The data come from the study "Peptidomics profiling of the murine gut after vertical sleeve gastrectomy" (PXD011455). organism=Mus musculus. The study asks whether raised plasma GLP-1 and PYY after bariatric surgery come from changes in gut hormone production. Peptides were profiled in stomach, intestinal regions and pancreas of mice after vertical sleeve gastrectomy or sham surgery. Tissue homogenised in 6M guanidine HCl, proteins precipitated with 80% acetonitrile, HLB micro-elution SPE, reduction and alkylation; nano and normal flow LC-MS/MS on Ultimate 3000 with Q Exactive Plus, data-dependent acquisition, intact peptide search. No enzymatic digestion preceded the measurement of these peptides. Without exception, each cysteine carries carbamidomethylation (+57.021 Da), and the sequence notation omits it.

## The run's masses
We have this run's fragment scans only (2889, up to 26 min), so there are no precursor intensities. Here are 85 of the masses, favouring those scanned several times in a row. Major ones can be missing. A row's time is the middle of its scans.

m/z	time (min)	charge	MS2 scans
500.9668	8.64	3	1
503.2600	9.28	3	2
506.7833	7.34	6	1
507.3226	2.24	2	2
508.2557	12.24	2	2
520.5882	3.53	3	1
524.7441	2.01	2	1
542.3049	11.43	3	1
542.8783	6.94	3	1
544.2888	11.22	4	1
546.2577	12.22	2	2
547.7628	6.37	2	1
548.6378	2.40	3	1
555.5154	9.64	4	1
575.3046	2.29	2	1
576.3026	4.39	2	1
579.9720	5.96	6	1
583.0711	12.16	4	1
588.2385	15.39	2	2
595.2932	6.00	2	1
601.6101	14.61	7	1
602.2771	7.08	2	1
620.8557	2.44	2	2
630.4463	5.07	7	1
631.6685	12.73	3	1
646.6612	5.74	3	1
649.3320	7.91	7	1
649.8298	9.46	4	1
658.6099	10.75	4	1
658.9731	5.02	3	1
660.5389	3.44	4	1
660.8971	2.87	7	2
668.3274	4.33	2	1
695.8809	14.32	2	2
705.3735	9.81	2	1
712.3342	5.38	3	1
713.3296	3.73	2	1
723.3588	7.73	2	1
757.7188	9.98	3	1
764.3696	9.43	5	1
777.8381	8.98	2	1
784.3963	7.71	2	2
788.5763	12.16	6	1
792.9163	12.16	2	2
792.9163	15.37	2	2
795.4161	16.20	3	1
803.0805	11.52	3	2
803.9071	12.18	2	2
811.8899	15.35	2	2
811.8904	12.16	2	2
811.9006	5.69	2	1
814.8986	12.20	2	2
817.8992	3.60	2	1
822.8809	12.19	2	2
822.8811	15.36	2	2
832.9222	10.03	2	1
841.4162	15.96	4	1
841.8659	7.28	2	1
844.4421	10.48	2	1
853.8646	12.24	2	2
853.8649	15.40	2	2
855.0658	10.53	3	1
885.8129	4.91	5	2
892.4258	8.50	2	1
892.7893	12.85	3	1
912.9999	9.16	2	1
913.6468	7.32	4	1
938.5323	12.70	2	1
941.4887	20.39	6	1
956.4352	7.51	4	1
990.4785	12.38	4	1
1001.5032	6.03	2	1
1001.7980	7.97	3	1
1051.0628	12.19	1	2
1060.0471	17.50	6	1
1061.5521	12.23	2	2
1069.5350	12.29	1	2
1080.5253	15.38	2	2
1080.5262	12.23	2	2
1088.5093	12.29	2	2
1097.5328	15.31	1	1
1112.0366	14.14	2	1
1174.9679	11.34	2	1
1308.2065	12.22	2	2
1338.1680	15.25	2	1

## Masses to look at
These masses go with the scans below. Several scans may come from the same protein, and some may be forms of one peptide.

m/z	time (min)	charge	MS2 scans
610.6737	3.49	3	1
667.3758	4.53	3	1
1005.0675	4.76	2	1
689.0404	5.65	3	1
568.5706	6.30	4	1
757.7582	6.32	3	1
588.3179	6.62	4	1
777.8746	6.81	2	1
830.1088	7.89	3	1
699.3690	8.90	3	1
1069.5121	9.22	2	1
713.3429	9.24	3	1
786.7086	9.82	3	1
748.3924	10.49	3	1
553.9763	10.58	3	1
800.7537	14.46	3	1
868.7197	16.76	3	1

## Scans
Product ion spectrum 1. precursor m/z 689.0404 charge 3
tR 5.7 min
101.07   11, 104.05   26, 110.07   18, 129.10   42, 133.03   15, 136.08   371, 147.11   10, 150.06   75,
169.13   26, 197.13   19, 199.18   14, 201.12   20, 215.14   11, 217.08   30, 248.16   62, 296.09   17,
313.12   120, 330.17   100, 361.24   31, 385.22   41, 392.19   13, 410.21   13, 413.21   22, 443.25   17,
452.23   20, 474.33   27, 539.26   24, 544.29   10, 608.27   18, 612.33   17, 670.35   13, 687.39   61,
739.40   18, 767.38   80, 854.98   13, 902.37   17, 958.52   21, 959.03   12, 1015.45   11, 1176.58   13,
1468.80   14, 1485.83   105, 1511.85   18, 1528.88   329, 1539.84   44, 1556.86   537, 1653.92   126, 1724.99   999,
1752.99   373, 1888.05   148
Suggested sequence: LLRKGNYAERVGAGAPVYM
Estimated confidence: 90%
Next best: none
Source protein: Histone H2A type 2-A (Hist2h2aa1, Q6GSS7) (or a close relative)
Peak assignments:
104.05  imm M
136.08  imm Y
150.06  y1+
169.13  internal-PV-CO
197.13  internal-PV
199.18  a2+
313.12  y2+
385.22  internal-ERV
1468.80  b14-NH3+
1485.83  b14+
1528.88  a15+
1539.84  b15-NH3+
1556.86  b15+
1653.92  b16+
1724.99  a17+
1752.99  b17+

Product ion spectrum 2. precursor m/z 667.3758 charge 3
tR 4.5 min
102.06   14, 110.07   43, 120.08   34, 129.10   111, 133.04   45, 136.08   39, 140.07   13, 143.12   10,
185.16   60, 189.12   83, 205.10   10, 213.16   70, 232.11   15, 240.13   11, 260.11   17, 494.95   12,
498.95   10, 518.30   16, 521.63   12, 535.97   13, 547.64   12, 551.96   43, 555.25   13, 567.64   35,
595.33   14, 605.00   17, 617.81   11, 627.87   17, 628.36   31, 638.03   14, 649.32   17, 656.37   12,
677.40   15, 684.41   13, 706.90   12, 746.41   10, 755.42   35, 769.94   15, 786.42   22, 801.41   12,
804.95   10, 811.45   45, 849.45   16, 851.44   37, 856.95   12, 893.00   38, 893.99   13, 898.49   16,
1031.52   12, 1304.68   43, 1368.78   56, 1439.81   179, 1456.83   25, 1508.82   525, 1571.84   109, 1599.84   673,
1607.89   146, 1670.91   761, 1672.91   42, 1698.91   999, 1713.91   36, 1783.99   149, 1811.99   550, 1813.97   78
Suggested sequence: SRRAEEKIKGVGGACVLVA
Estimated confidence: 90%
Next best: none
Source protein: Large ribosomal subunit protein uL15 (Rpl27a, P14115)
Peak assignments:
102.06  imm E
133.04  imm C(cam)
185.16  internal-VL-CO
189.12  y2+
213.16  internal-VL
232.11  internal-CV-CO
260.11  internal-CV
627.87  b11++
656.37  b12++
1368.78  b13+
1439.81  b14+
1571.84  a15+
1599.84  b15+
1670.91  a16+
1698.91  b16+
1783.99  a17+
1811.99  b17+

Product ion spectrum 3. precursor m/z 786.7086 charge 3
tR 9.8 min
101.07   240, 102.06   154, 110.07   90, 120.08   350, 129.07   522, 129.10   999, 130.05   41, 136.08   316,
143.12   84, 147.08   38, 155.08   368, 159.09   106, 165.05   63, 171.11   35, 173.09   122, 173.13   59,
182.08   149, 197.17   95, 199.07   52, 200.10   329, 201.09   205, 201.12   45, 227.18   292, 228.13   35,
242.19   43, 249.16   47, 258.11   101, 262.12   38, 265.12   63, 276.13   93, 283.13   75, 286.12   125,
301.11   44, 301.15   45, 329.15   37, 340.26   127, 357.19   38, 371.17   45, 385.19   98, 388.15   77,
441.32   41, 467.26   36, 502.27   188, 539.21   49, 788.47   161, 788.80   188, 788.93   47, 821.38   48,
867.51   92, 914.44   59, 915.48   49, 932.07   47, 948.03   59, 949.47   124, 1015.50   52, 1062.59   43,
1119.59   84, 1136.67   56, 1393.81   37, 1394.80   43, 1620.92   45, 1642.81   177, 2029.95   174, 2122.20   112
Suggested sequence: AGAESDGQFQFTGIKKYFNSY
Estimated confidence: 90%
Next best: none
Source protein: ATP synthase F(0) complex subunit k, mitochondrial (Atp5mk, Q78IK2)
Peak assignments:
101.07  a2+
102.06  imm E
120.08  imm F
129.07  b2+
136.08  imm Y
182.08  y1+
200.10  b3+
258.11  internal-GAE
301.11  internal-DGQ
301.15  a4+
329.15  b4+
388.15  internal-SDGQ
821.38  y6+
914.44  y15++
949.47  y7+
1015.50  y17++
1119.59  y9+
1642.81  y13+
2029.95  y17+

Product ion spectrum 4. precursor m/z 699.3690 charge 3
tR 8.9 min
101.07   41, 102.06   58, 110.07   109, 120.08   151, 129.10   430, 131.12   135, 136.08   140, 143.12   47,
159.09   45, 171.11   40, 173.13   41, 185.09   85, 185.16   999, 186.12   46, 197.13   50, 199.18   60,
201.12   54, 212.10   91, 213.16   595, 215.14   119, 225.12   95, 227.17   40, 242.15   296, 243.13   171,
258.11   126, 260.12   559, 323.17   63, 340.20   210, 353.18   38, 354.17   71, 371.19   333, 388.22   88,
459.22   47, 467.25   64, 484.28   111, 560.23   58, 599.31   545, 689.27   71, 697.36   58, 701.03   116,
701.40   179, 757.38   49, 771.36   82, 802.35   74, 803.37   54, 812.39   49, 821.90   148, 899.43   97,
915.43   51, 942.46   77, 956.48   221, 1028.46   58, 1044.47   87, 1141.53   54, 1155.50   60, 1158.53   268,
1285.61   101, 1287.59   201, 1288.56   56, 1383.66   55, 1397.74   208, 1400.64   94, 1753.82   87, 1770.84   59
Suggested sequence: LVLQEILESDGKGDPNKPSG
Estimated confidence: 99%
Next best: none
Source protein: PDZ and LIM domain protein 1 (Pdlim1, O70400)
Peak assignments:
102.06  imm E
185.09  internal-PS
185.16  a2+
186.12  internal-GK
199.18  internal-IL-CO
212.10  internal-PN
213.16  b2+
215.14  internal-EI-CO
225.12  internal-EI-H2O
227.17  internal-IL
242.15  internal-LQ
243.13  internal-EI
258.11  internal-QE
260.12  y3+
340.20  internal-PNK
371.19  y4-NH3+
388.22  y4+
484.28  internal-LQEI
599.31  y6+
757.38  y15++
771.36  y8+
821.90  y16++
942.46  y18++
956.48  y10+
1158.53  y12+
1287.59  y13+
1400.64  y14+
1753.82  y17-NH3+
1770.84  y17+

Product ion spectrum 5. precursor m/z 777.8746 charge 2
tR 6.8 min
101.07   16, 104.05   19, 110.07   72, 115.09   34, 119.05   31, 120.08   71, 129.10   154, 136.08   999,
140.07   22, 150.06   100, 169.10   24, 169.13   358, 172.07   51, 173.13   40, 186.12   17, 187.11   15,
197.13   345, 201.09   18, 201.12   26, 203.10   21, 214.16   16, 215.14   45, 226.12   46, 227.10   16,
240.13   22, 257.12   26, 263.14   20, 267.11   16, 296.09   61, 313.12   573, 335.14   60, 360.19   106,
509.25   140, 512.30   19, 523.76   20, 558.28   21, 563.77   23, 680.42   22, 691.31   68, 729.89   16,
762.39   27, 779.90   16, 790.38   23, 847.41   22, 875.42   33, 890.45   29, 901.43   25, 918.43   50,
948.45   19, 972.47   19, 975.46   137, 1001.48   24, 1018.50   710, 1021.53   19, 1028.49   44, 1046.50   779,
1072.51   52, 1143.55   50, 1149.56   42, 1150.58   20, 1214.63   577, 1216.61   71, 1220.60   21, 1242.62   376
Relative to scan 1, the neutral mass is about 510.36 Da lighter. Shared peaks include scan 1's y1+ and y2+. Shifted by that mass: scan 1's b14+ to 975.46 (b10+ here), b15+ to 1046.50 (b11+ here), b16+ to 1143.55 (b12+ here), b17+ to 1242.62 (b13+ here).
Suggested sequence: GNYAERVGAGAPVYM
Estimated confidence: 99%
Next best: none
Source protein: Histone H2A type 2-A (Hist2h2aa1, Q6GSS7) (or a close relative)
Peak assignments:
104.05  imm M
136.08  imm Y
150.06  y1+
169.10  internal-AP
169.13  internal-PV-CO
172.07  b2+
197.13  internal-PV
201.09  internal-AE
226.12  internal-GAP
257.12  internal-GAGA
263.14  internal-VY
313.12  y2+
335.14  b3+
360.19  internal-PVY
509.25  y4+
523.76  b11++
563.77  b12-NH3++
691.31  b6+
762.39  a7+
790.38  b7+
847.41  b8+
890.45  a9+
901.43  b9-NH3+
918.43  b9+
975.46  b10+
1018.50  a11+
1028.49  b11-H2O+
1046.50  b11+
1143.55  b12+
1149.56  y11+
1214.63  a13+
1220.60  y12+
1242.62  b13+

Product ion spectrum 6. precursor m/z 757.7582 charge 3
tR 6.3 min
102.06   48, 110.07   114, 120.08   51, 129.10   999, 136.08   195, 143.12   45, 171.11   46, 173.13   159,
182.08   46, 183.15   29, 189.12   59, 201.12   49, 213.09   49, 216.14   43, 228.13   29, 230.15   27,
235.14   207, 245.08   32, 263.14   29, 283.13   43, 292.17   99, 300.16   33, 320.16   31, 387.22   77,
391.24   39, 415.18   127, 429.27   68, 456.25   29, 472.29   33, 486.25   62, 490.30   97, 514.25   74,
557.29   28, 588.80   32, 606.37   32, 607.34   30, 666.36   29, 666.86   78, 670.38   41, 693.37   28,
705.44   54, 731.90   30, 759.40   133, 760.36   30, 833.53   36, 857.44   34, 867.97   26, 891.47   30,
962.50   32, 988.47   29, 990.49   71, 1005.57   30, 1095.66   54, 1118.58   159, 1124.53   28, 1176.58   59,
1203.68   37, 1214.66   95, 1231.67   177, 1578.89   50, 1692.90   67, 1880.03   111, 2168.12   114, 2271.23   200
Suggested sequence: VYKVLKQVHPDTGISSKAMGI
Estimated confidence: 90%
Next best: none
Source protein: Histone H2B type 1-C/E/G (H2bc4, Q6ZWY9) (or a close relative)
Peak assignments:
110.07  imm H
136.08  imm Y
171.11  y2-H2O+
189.12  y2+
235.14  a2+
263.14  b2+
320.16  y3+
391.24  b3+
472.29  b4-H2O+
490.30  b4+
588.80  y12++
670.38  y19+++
693.37  y7+
867.97  b16-H2O++
891.47  y17++
1095.66  b9+
1176.58  y12+
1578.89  b14+

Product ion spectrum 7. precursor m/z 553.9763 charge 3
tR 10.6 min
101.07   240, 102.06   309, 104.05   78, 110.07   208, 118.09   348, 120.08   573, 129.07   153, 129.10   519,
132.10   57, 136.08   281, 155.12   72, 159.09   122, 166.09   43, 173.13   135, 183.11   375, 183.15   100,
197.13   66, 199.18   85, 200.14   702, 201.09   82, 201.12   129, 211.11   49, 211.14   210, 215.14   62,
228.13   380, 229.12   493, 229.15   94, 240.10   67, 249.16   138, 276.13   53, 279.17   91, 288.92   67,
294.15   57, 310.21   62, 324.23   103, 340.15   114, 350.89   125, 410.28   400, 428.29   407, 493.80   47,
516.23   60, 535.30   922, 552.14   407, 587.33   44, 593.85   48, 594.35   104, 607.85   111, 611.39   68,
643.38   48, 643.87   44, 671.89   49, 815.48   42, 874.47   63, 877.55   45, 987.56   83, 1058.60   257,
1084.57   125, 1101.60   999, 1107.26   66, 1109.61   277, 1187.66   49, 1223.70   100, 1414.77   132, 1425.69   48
Suggested sequence: NLDKFRVLDLAEQV
Estimated confidence: 99%
Next best: none
Source protein: Splicing factor 45 (Rbm17, Q8JZX4)
Peak assignments:
102.06  imm E
118.09  y1+
120.08  imm F
200.14  a2+
211.11  b2-NH3+
228.13  b2+
229.12  y2-NH3+
493.80  b8++
607.85  b10++
643.38  b11++
1084.57  b9-NH3+
1101.60  b9+
1414.77  b12+

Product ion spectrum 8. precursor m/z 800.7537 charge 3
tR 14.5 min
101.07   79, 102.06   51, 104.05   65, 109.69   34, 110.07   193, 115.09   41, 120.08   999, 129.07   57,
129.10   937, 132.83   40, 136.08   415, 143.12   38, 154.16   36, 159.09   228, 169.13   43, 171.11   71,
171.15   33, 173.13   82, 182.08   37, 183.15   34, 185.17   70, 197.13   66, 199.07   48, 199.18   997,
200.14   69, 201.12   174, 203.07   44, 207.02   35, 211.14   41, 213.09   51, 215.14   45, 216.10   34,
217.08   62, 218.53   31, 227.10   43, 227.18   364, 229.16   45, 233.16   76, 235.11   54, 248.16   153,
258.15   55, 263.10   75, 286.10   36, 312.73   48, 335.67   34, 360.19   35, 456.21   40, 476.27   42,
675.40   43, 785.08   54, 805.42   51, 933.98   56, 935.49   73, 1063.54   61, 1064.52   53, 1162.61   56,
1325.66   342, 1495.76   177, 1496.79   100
Suggested sequence: LLFDSESIGIYVQEMAKLDTK
Estimated confidence: 90%
Next best: none
Source protein: Core histone macro-H2A.2 (Macroh2a2, Q8CCK0)
Peak assignments:
101.07  imm Q
102.06  imm E
104.05  imm M
120.08  imm F
129.10  y1-H2O+
136.08  imm Y
143.12  internal-IG-CO
171.11  internal-IG
173.13  internal-SI-CO
199.07  internal-SE-H2O
199.18  a2+
200.14  internal-AK
201.12  internal-SI
203.07  internal-DS
217.08  internal-SE
227.18  b2+
235.11  internal-FD-CO
248.16  y2+
258.15  internal-SIG
263.10  internal-FD
476.27  y4+
675.40  y6+
935.49  y8+
1063.54  y9+
1162.61  y10+
1325.66  y11+
1495.76  y13+

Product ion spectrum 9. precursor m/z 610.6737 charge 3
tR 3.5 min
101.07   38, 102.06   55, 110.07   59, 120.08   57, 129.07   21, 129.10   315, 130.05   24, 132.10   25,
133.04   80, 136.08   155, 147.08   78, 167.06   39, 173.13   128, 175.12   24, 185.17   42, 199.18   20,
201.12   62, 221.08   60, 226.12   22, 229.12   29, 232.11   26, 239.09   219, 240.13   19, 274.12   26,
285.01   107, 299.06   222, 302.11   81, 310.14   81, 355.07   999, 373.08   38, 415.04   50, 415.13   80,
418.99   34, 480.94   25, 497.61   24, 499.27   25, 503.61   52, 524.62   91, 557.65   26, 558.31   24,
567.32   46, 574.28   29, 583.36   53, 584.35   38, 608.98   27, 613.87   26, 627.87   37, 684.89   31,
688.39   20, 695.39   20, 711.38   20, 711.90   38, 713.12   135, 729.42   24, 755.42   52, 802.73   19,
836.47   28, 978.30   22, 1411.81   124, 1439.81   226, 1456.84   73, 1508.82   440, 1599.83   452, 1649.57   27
Relative to scan 2, this peptide measures about 170.11 Da lighter. Shared peaks include scan 2's b11++, b14+ and b15+.
Suggested sequence: SRRAEEKIKGVGGACVL
Estimated confidence: 90%
Next best: none
Source protein: Large ribosomal subunit protein uL15 (Rpl27a, P14115)
Peak assignments:
102.06  imm E
132.10  y1+
133.04  imm C(cam)
627.87  b11++
684.89  b13++
711.90  b14-NH3++
1411.81  a14+
1439.81  b14+
1599.83  b15+

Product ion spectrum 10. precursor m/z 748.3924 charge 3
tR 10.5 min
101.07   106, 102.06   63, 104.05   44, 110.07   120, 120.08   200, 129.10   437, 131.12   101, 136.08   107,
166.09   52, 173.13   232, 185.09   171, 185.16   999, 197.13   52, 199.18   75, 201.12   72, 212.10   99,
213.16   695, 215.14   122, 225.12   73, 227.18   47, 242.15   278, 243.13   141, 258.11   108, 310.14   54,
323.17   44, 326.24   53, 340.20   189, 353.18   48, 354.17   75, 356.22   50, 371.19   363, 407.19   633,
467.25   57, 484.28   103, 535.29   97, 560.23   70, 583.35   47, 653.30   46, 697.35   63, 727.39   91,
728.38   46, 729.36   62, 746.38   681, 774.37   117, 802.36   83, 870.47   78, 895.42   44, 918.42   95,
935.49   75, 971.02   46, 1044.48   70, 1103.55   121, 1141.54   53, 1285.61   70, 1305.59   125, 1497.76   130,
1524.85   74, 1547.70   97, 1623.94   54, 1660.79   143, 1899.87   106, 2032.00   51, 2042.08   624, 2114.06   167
Relative to scan 4, the neutral mass is about 147.07 Da heavier. Shared peaks include scan 4's b2+. Shifted by that mass: scan 4's y3+ to 407.19 (y4+ here), y4+ to 535.29 (y5+ here), y6+ to 746.38 (y7+ here), y8+ to 918.42 (y9+ here), y10+ to 1103.55 (y11+ here).
Suggested sequence: LVLQEILESDGKGDPNKPSGF
Estimated confidence: 99%
Next best: none
Source protein: PDZ and LIM domain protein 1 (Pdlim1, O70400)
Peak assignments:
101.07  imm Q
102.06  imm E
120.08  imm F
166.09  y1+
185.09  internal-PS
185.16  a2+
199.18  internal-IL-CO
212.10  internal-PN
213.16  b2+
215.14  internal-EI-CO
225.12  internal-EI-H2O
227.18  internal-IL
242.15  internal-LQ
243.13  internal-EI
258.11  internal-QE
310.14  y3+
326.24  b3+
340.20  internal-PNK
353.18  internal-LQE-H2O
356.22  internal-EIL
371.19  internal-LQE
407.19  y4+
484.28  internal-LQEI
535.29  y5+
583.35  b5+
653.30  y13++
728.38  y7-H2O+
729.36  y7-NH3+
746.38  y7+
774.37  y15++
895.42  y17++
918.42  y9+
1103.55  y11+
1305.59  y13+
1497.76  b14+
1660.79  y16+

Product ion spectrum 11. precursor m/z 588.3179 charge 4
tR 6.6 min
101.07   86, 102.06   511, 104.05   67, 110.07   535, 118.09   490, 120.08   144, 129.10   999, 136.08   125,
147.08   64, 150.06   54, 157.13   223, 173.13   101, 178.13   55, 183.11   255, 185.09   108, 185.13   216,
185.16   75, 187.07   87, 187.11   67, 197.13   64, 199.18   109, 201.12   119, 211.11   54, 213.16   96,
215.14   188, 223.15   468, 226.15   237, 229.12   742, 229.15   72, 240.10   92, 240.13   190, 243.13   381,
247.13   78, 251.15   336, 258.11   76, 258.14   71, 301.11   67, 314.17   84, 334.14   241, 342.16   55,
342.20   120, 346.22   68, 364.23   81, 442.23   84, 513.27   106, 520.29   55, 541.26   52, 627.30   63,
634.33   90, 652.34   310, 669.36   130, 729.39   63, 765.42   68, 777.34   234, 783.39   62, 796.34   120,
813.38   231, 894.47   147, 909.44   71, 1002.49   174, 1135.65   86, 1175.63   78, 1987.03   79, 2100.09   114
Suggested sequence: HIISSNLEKIVNPKGEEKPSM
Estimated confidence: 99%
Next best: none
Source protein: Proteasome activator complex subunit 2 (Psme2, P97372)
Peak assignments:
102.06  imm E
104.05  imm M
110.07  imm H
150.06  y1+
223.15  a2+
251.15  b2+
334.14  y3+
346.22  b3-H2O+
364.23  b3+
442.23  internal-EKPS
520.29  b5-H2O+
541.26  internal-PKGEE
634.33  b6-H2O+
652.34  b6+
765.42  b7+
777.34  y7+
894.47  b8+
1002.49  y9+
1135.65  b10+
1987.03  y18+
2100.09  y19+

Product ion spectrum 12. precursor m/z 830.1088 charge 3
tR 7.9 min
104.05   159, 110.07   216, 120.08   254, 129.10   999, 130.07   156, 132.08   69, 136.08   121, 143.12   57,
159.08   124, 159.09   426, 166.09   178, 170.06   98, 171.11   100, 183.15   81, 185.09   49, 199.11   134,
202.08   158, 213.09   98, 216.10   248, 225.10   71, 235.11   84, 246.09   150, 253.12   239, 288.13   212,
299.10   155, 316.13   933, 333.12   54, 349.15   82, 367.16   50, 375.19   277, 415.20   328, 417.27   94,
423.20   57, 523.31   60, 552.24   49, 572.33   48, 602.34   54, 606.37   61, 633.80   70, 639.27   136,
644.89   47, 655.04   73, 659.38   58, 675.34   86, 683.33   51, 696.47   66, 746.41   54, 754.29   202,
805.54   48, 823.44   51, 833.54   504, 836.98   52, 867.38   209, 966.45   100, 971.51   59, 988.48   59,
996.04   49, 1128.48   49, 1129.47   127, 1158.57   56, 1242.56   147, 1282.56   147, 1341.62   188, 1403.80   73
Suggested sequence: KVLKQVHPDTGISSKAMGIMNSF
Estimated confidence: 90%
Next best: none
Source protein: Histone H2B type 1-C/E/G (H2bc4, Q6ZWY9) (or a close relative)
Peak assignments:
104.05  imm M
110.07  imm H
120.08  imm F
166.09  y1+
235.11  y2-H2O+
253.12  y2+
333.12  internal-MNS
349.15  y3-H2O+
367.16  y3+
417.27  b7++
523.31  b9++
602.34  b11++
696.47  b6+
833.54  b7+
836.98  b16-NH3++
1403.80  b13+

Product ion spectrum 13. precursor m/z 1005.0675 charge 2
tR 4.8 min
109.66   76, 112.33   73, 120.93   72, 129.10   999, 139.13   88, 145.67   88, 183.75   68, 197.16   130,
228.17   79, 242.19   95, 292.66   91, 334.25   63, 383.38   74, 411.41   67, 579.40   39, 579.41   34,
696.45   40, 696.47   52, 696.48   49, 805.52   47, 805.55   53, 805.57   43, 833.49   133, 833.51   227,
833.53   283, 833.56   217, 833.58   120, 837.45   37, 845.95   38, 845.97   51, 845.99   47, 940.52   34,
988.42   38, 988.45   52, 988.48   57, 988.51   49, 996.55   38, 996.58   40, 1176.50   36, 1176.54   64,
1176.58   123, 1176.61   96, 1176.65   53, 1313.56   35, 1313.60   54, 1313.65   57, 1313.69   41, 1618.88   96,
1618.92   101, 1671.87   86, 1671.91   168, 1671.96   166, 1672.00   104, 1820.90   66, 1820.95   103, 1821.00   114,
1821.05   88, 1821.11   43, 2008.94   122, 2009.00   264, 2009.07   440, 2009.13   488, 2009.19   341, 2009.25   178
Suggested sequence: KVLKQVHPDTGISSKAMGI
Estimated confidence: 90%
Next best: none
Source protein: Histone H2B type 1-C/E/G (H2bc4, Q6ZWY9) (or a close relative)
Peak assignments:
228.17  b2+
579.40  b5-H2O+
833.53  b7+
996.55  precursor-NH3++
1313.65  y13+
1618.92  b15+
1671.96  b16-H2O+
1821.00  b17+
2009.13  precursor+

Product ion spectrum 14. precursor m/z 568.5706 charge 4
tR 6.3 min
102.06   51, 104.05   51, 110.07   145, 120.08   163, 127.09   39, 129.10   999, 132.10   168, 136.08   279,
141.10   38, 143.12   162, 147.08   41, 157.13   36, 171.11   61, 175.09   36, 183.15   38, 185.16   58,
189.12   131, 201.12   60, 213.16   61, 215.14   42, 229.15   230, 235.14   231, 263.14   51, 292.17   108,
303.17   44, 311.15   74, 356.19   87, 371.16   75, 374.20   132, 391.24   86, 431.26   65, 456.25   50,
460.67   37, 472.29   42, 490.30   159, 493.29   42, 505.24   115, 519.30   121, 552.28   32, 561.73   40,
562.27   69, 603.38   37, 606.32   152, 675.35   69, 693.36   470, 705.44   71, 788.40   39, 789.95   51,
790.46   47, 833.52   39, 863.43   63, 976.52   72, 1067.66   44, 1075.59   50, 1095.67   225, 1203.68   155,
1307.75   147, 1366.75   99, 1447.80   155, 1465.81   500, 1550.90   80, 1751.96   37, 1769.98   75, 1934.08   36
The same neutral mass as scan 6, in a different charge state and at about the same time. Shared peaks include that scan's b2+, b3+, b4+, b9+, y2+ and y7+.
Suggested sequence: VYKVLKQVHPDTGISSKAMGI
Estimated confidence: 99%
Next best: none
Source protein: Histone H2B type 1-C/E/G (H2bc4, Q6ZWY9) (or a close relative)
Peak assignments:
104.05  imm M
110.07  imm H
132.10  y1+
136.08  imm Y
171.11  y2-H2O+
185.16  internal-VL-CO
189.12  y2+
201.12  internal-IS
213.16  internal-VL
235.14  a2+
263.14  b2+
292.17  internal-YK
303.17  internal-SSK
371.16  internal-PDTG
374.20  b3-NH3+
391.24  b3+
472.29  b4-H2O+
490.30  b4+
493.29  internal-KQVH
519.30  y5+
603.38  b5+
675.35  y7-H2O+
693.36  y7+
789.95  b14++
1095.67  b9+
1307.75  b11+
1447.80  b13-H2O+
1465.81  b13+
1934.08  b18-H2O+

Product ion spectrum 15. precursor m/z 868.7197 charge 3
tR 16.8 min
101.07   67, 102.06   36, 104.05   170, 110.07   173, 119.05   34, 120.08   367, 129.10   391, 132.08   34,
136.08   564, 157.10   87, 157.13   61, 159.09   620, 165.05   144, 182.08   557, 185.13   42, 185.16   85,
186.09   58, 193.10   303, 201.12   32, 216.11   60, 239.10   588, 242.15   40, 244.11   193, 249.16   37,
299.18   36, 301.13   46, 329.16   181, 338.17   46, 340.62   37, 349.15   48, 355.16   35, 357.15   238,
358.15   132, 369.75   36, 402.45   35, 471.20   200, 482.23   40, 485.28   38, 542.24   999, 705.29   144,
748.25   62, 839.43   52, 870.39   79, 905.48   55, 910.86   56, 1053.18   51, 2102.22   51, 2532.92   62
Suggested sequence: [Acetyl]-AGWNAYIDSLMADGTCQDAAIVGY
Estimated confidence: 90%
Next best: none
Source protein: Profilin-1 (Pfn1, P62962)
Peak assignments:
101.07  imm Q
104.05  imm M
129.10  internal-VG-CO
136.08  imm Y
157.10  internal-VG
157.13  internal-AI-CO
159.09  imm W
182.08  y1+
185.13  internal-AI
186.09  internal-NA
201.12  internal-SL
216.11  internal-GW-CO
239.10  y2+
244.11  internal-GW
301.13  internal-WN
329.16  a3+
338.17  y3+
357.15  b3+
358.15  internal-GWN
471.20  b4+
542.24  b5+
705.29  b6+

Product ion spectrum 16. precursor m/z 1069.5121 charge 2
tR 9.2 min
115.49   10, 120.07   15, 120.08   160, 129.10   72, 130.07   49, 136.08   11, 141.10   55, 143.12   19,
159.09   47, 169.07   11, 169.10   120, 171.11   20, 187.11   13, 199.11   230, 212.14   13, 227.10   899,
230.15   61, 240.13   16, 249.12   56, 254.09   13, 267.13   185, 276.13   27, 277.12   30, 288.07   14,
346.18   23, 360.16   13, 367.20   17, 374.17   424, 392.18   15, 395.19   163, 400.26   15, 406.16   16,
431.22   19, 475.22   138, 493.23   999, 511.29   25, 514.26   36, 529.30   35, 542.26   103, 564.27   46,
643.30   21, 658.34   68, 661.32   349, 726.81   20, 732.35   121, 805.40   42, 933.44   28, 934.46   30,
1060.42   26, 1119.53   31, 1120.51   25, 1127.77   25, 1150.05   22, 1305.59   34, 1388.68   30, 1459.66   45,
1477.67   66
Suggested sequence: AVTKEEFQGEWTAPAPEFT
Estimated confidence: 99%
Next best: none
Source protein: Small ribosomal subunit protein uS2 (Rpsa, P14206)
Peak assignments:
120.07  y1+
120.08  imm F
141.10  internal-AP-CO
143.12  a2+
159.09  imm W
169.10  internal-AP
171.11  b2+
199.11  internal-PE-CO
212.14  internal-TK-H2O
227.10  internal-PE
230.15  internal-TK
240.13  internal-APA
249.12  y2-H2O+
267.13  y2+
276.13  internal-FQ
277.12  internal-EF
374.17  internal-PEF
395.19  internal-PAPE
400.26  b4+
406.16  internal-EEF
475.22  y4-H2O+
493.23  y4+
511.29  b5-H2O+
529.30  b5+
542.26  internal-PAPEF
564.27  y5+
658.34  b6+
661.32  y6+
732.35  y7+
805.40  b7+
1119.53  b10+
1305.59  b11+
1477.67  b13+

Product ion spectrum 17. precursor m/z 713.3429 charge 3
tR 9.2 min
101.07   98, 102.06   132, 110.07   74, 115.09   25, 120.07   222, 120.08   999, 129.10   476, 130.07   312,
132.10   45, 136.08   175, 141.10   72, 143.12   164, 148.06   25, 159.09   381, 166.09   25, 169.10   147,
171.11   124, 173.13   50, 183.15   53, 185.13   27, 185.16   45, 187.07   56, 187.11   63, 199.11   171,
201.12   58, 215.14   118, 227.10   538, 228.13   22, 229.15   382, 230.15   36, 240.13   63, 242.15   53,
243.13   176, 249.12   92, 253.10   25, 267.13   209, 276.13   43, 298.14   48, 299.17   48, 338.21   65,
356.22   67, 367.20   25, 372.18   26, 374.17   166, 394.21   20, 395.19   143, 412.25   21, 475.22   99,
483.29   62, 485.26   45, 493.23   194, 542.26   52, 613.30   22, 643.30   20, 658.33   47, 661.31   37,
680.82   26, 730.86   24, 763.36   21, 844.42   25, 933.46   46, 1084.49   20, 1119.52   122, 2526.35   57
The same neutral mass as scan 16, at another charge and at about the same time. Recurring here: that scan's b2+, b6+, b10+, y1+, y2+, y4+ and y6+.
Suggested sequence: AVTKEEFQGEWTAPAPEFT
Estimated confidence: 90%
Next best: none
Source protein: Small ribosomal subunit protein uS2 (Rpsa, P14206)
Peak assignments:
101.07  imm Q
102.06  y1-H2O+
120.07  y1+
120.08  imm F
143.12  a2+
159.09  imm W
171.11  b2+
240.13  internal-APA
249.12  y2-H2O+
267.13  y2+
298.14  internal-APE
374.17  internal-PEF
394.21  b7-H2O++
395.19  internal-PAPE
475.22  y4-H2O+
493.23  y4+
542.26  internal-PAPEF
643.30  y6-H2O+
658.33  b6+
661.31  y6+
933.46  b8+
1119.52  b10+

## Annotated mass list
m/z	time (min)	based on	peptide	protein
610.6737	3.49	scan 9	SRRAEEKIKGVGGACVL	Rpl27a
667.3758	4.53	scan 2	SRRAEEKIKGVGGACVLVA	Rpl27a
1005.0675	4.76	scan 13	KVLKQVHPDTGISSKAMGI	H2bc4 (or a close relative)
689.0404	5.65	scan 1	LLRKGNYAERVGAGAPVYM	Hist2h2aa1 (or a close relative)
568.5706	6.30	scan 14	VYKVLKQVHPDTGISSKAMGI	H2bc4 (or a close relative)
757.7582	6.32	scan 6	VYKVLKQVHPDTGISSKAMGI	H2bc4 (or a close relative)
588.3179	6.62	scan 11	HIISSNLEKIVNPKGEEKPSM	Psme2
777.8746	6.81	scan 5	GNYAERVGAGAPVYM	Hist2h2aa1 (or a close relative)
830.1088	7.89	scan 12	KVLKQVHPDTGISSKAMGIMNSF	H2bc4 (or a close relative)
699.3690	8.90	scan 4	LVLQEILESDGKGDPNKPSG	Pdlim1
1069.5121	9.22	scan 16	AVTKEEFQGEWTAPAPEFT	Rpsa
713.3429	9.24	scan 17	AVTKEEFQGEWTAPAPEFT	Rpsa
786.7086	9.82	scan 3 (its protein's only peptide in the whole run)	AGAESDGQFQFTGIKKYFNSY	Atp5mk (rests on one peptide)
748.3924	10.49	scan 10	LVLQEILESDGKGDPNKPSGF	Pdlim1
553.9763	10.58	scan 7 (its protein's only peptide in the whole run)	NLDKFRVLDLAEQV	Rbm17 (rests on one peptide)
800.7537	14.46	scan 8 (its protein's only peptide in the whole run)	LLFDSESIGIYVQEMAKLDTK	Macroh2a2 (rests on one peptide)
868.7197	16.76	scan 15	[Acetyl]-AGWNAYIDSLMADGTCQDAAIVGY	Pfn1

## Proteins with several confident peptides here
- Scans 1 and 5: 2 peptides of Histone H2A type 2-A (Hist2h2aa1, Q6GSS7). These scans cover residues 34-52 of its 130 residues. Each could also come from a close relative.
- Scans 2 and 9: 2 peptides of Large ribosomal subunit protein uL15 (Rpl27a, P14115). These scans cover residues 130-148 of its 148 residues.
- Scans 4 and 10: 2 peptides of PDZ and LIM domain protein 1 (Pdlim1, O70400). These scans cover residues 215-235 of its 327 residues.
- Scans 6, 12, 13 and 14: 3 peptides of Histone H2B type 1-C/E/G (H2bc4, Q6ZWY9). These scans cover residues 42-66 of its 126 residues. Each could also come from a close relative.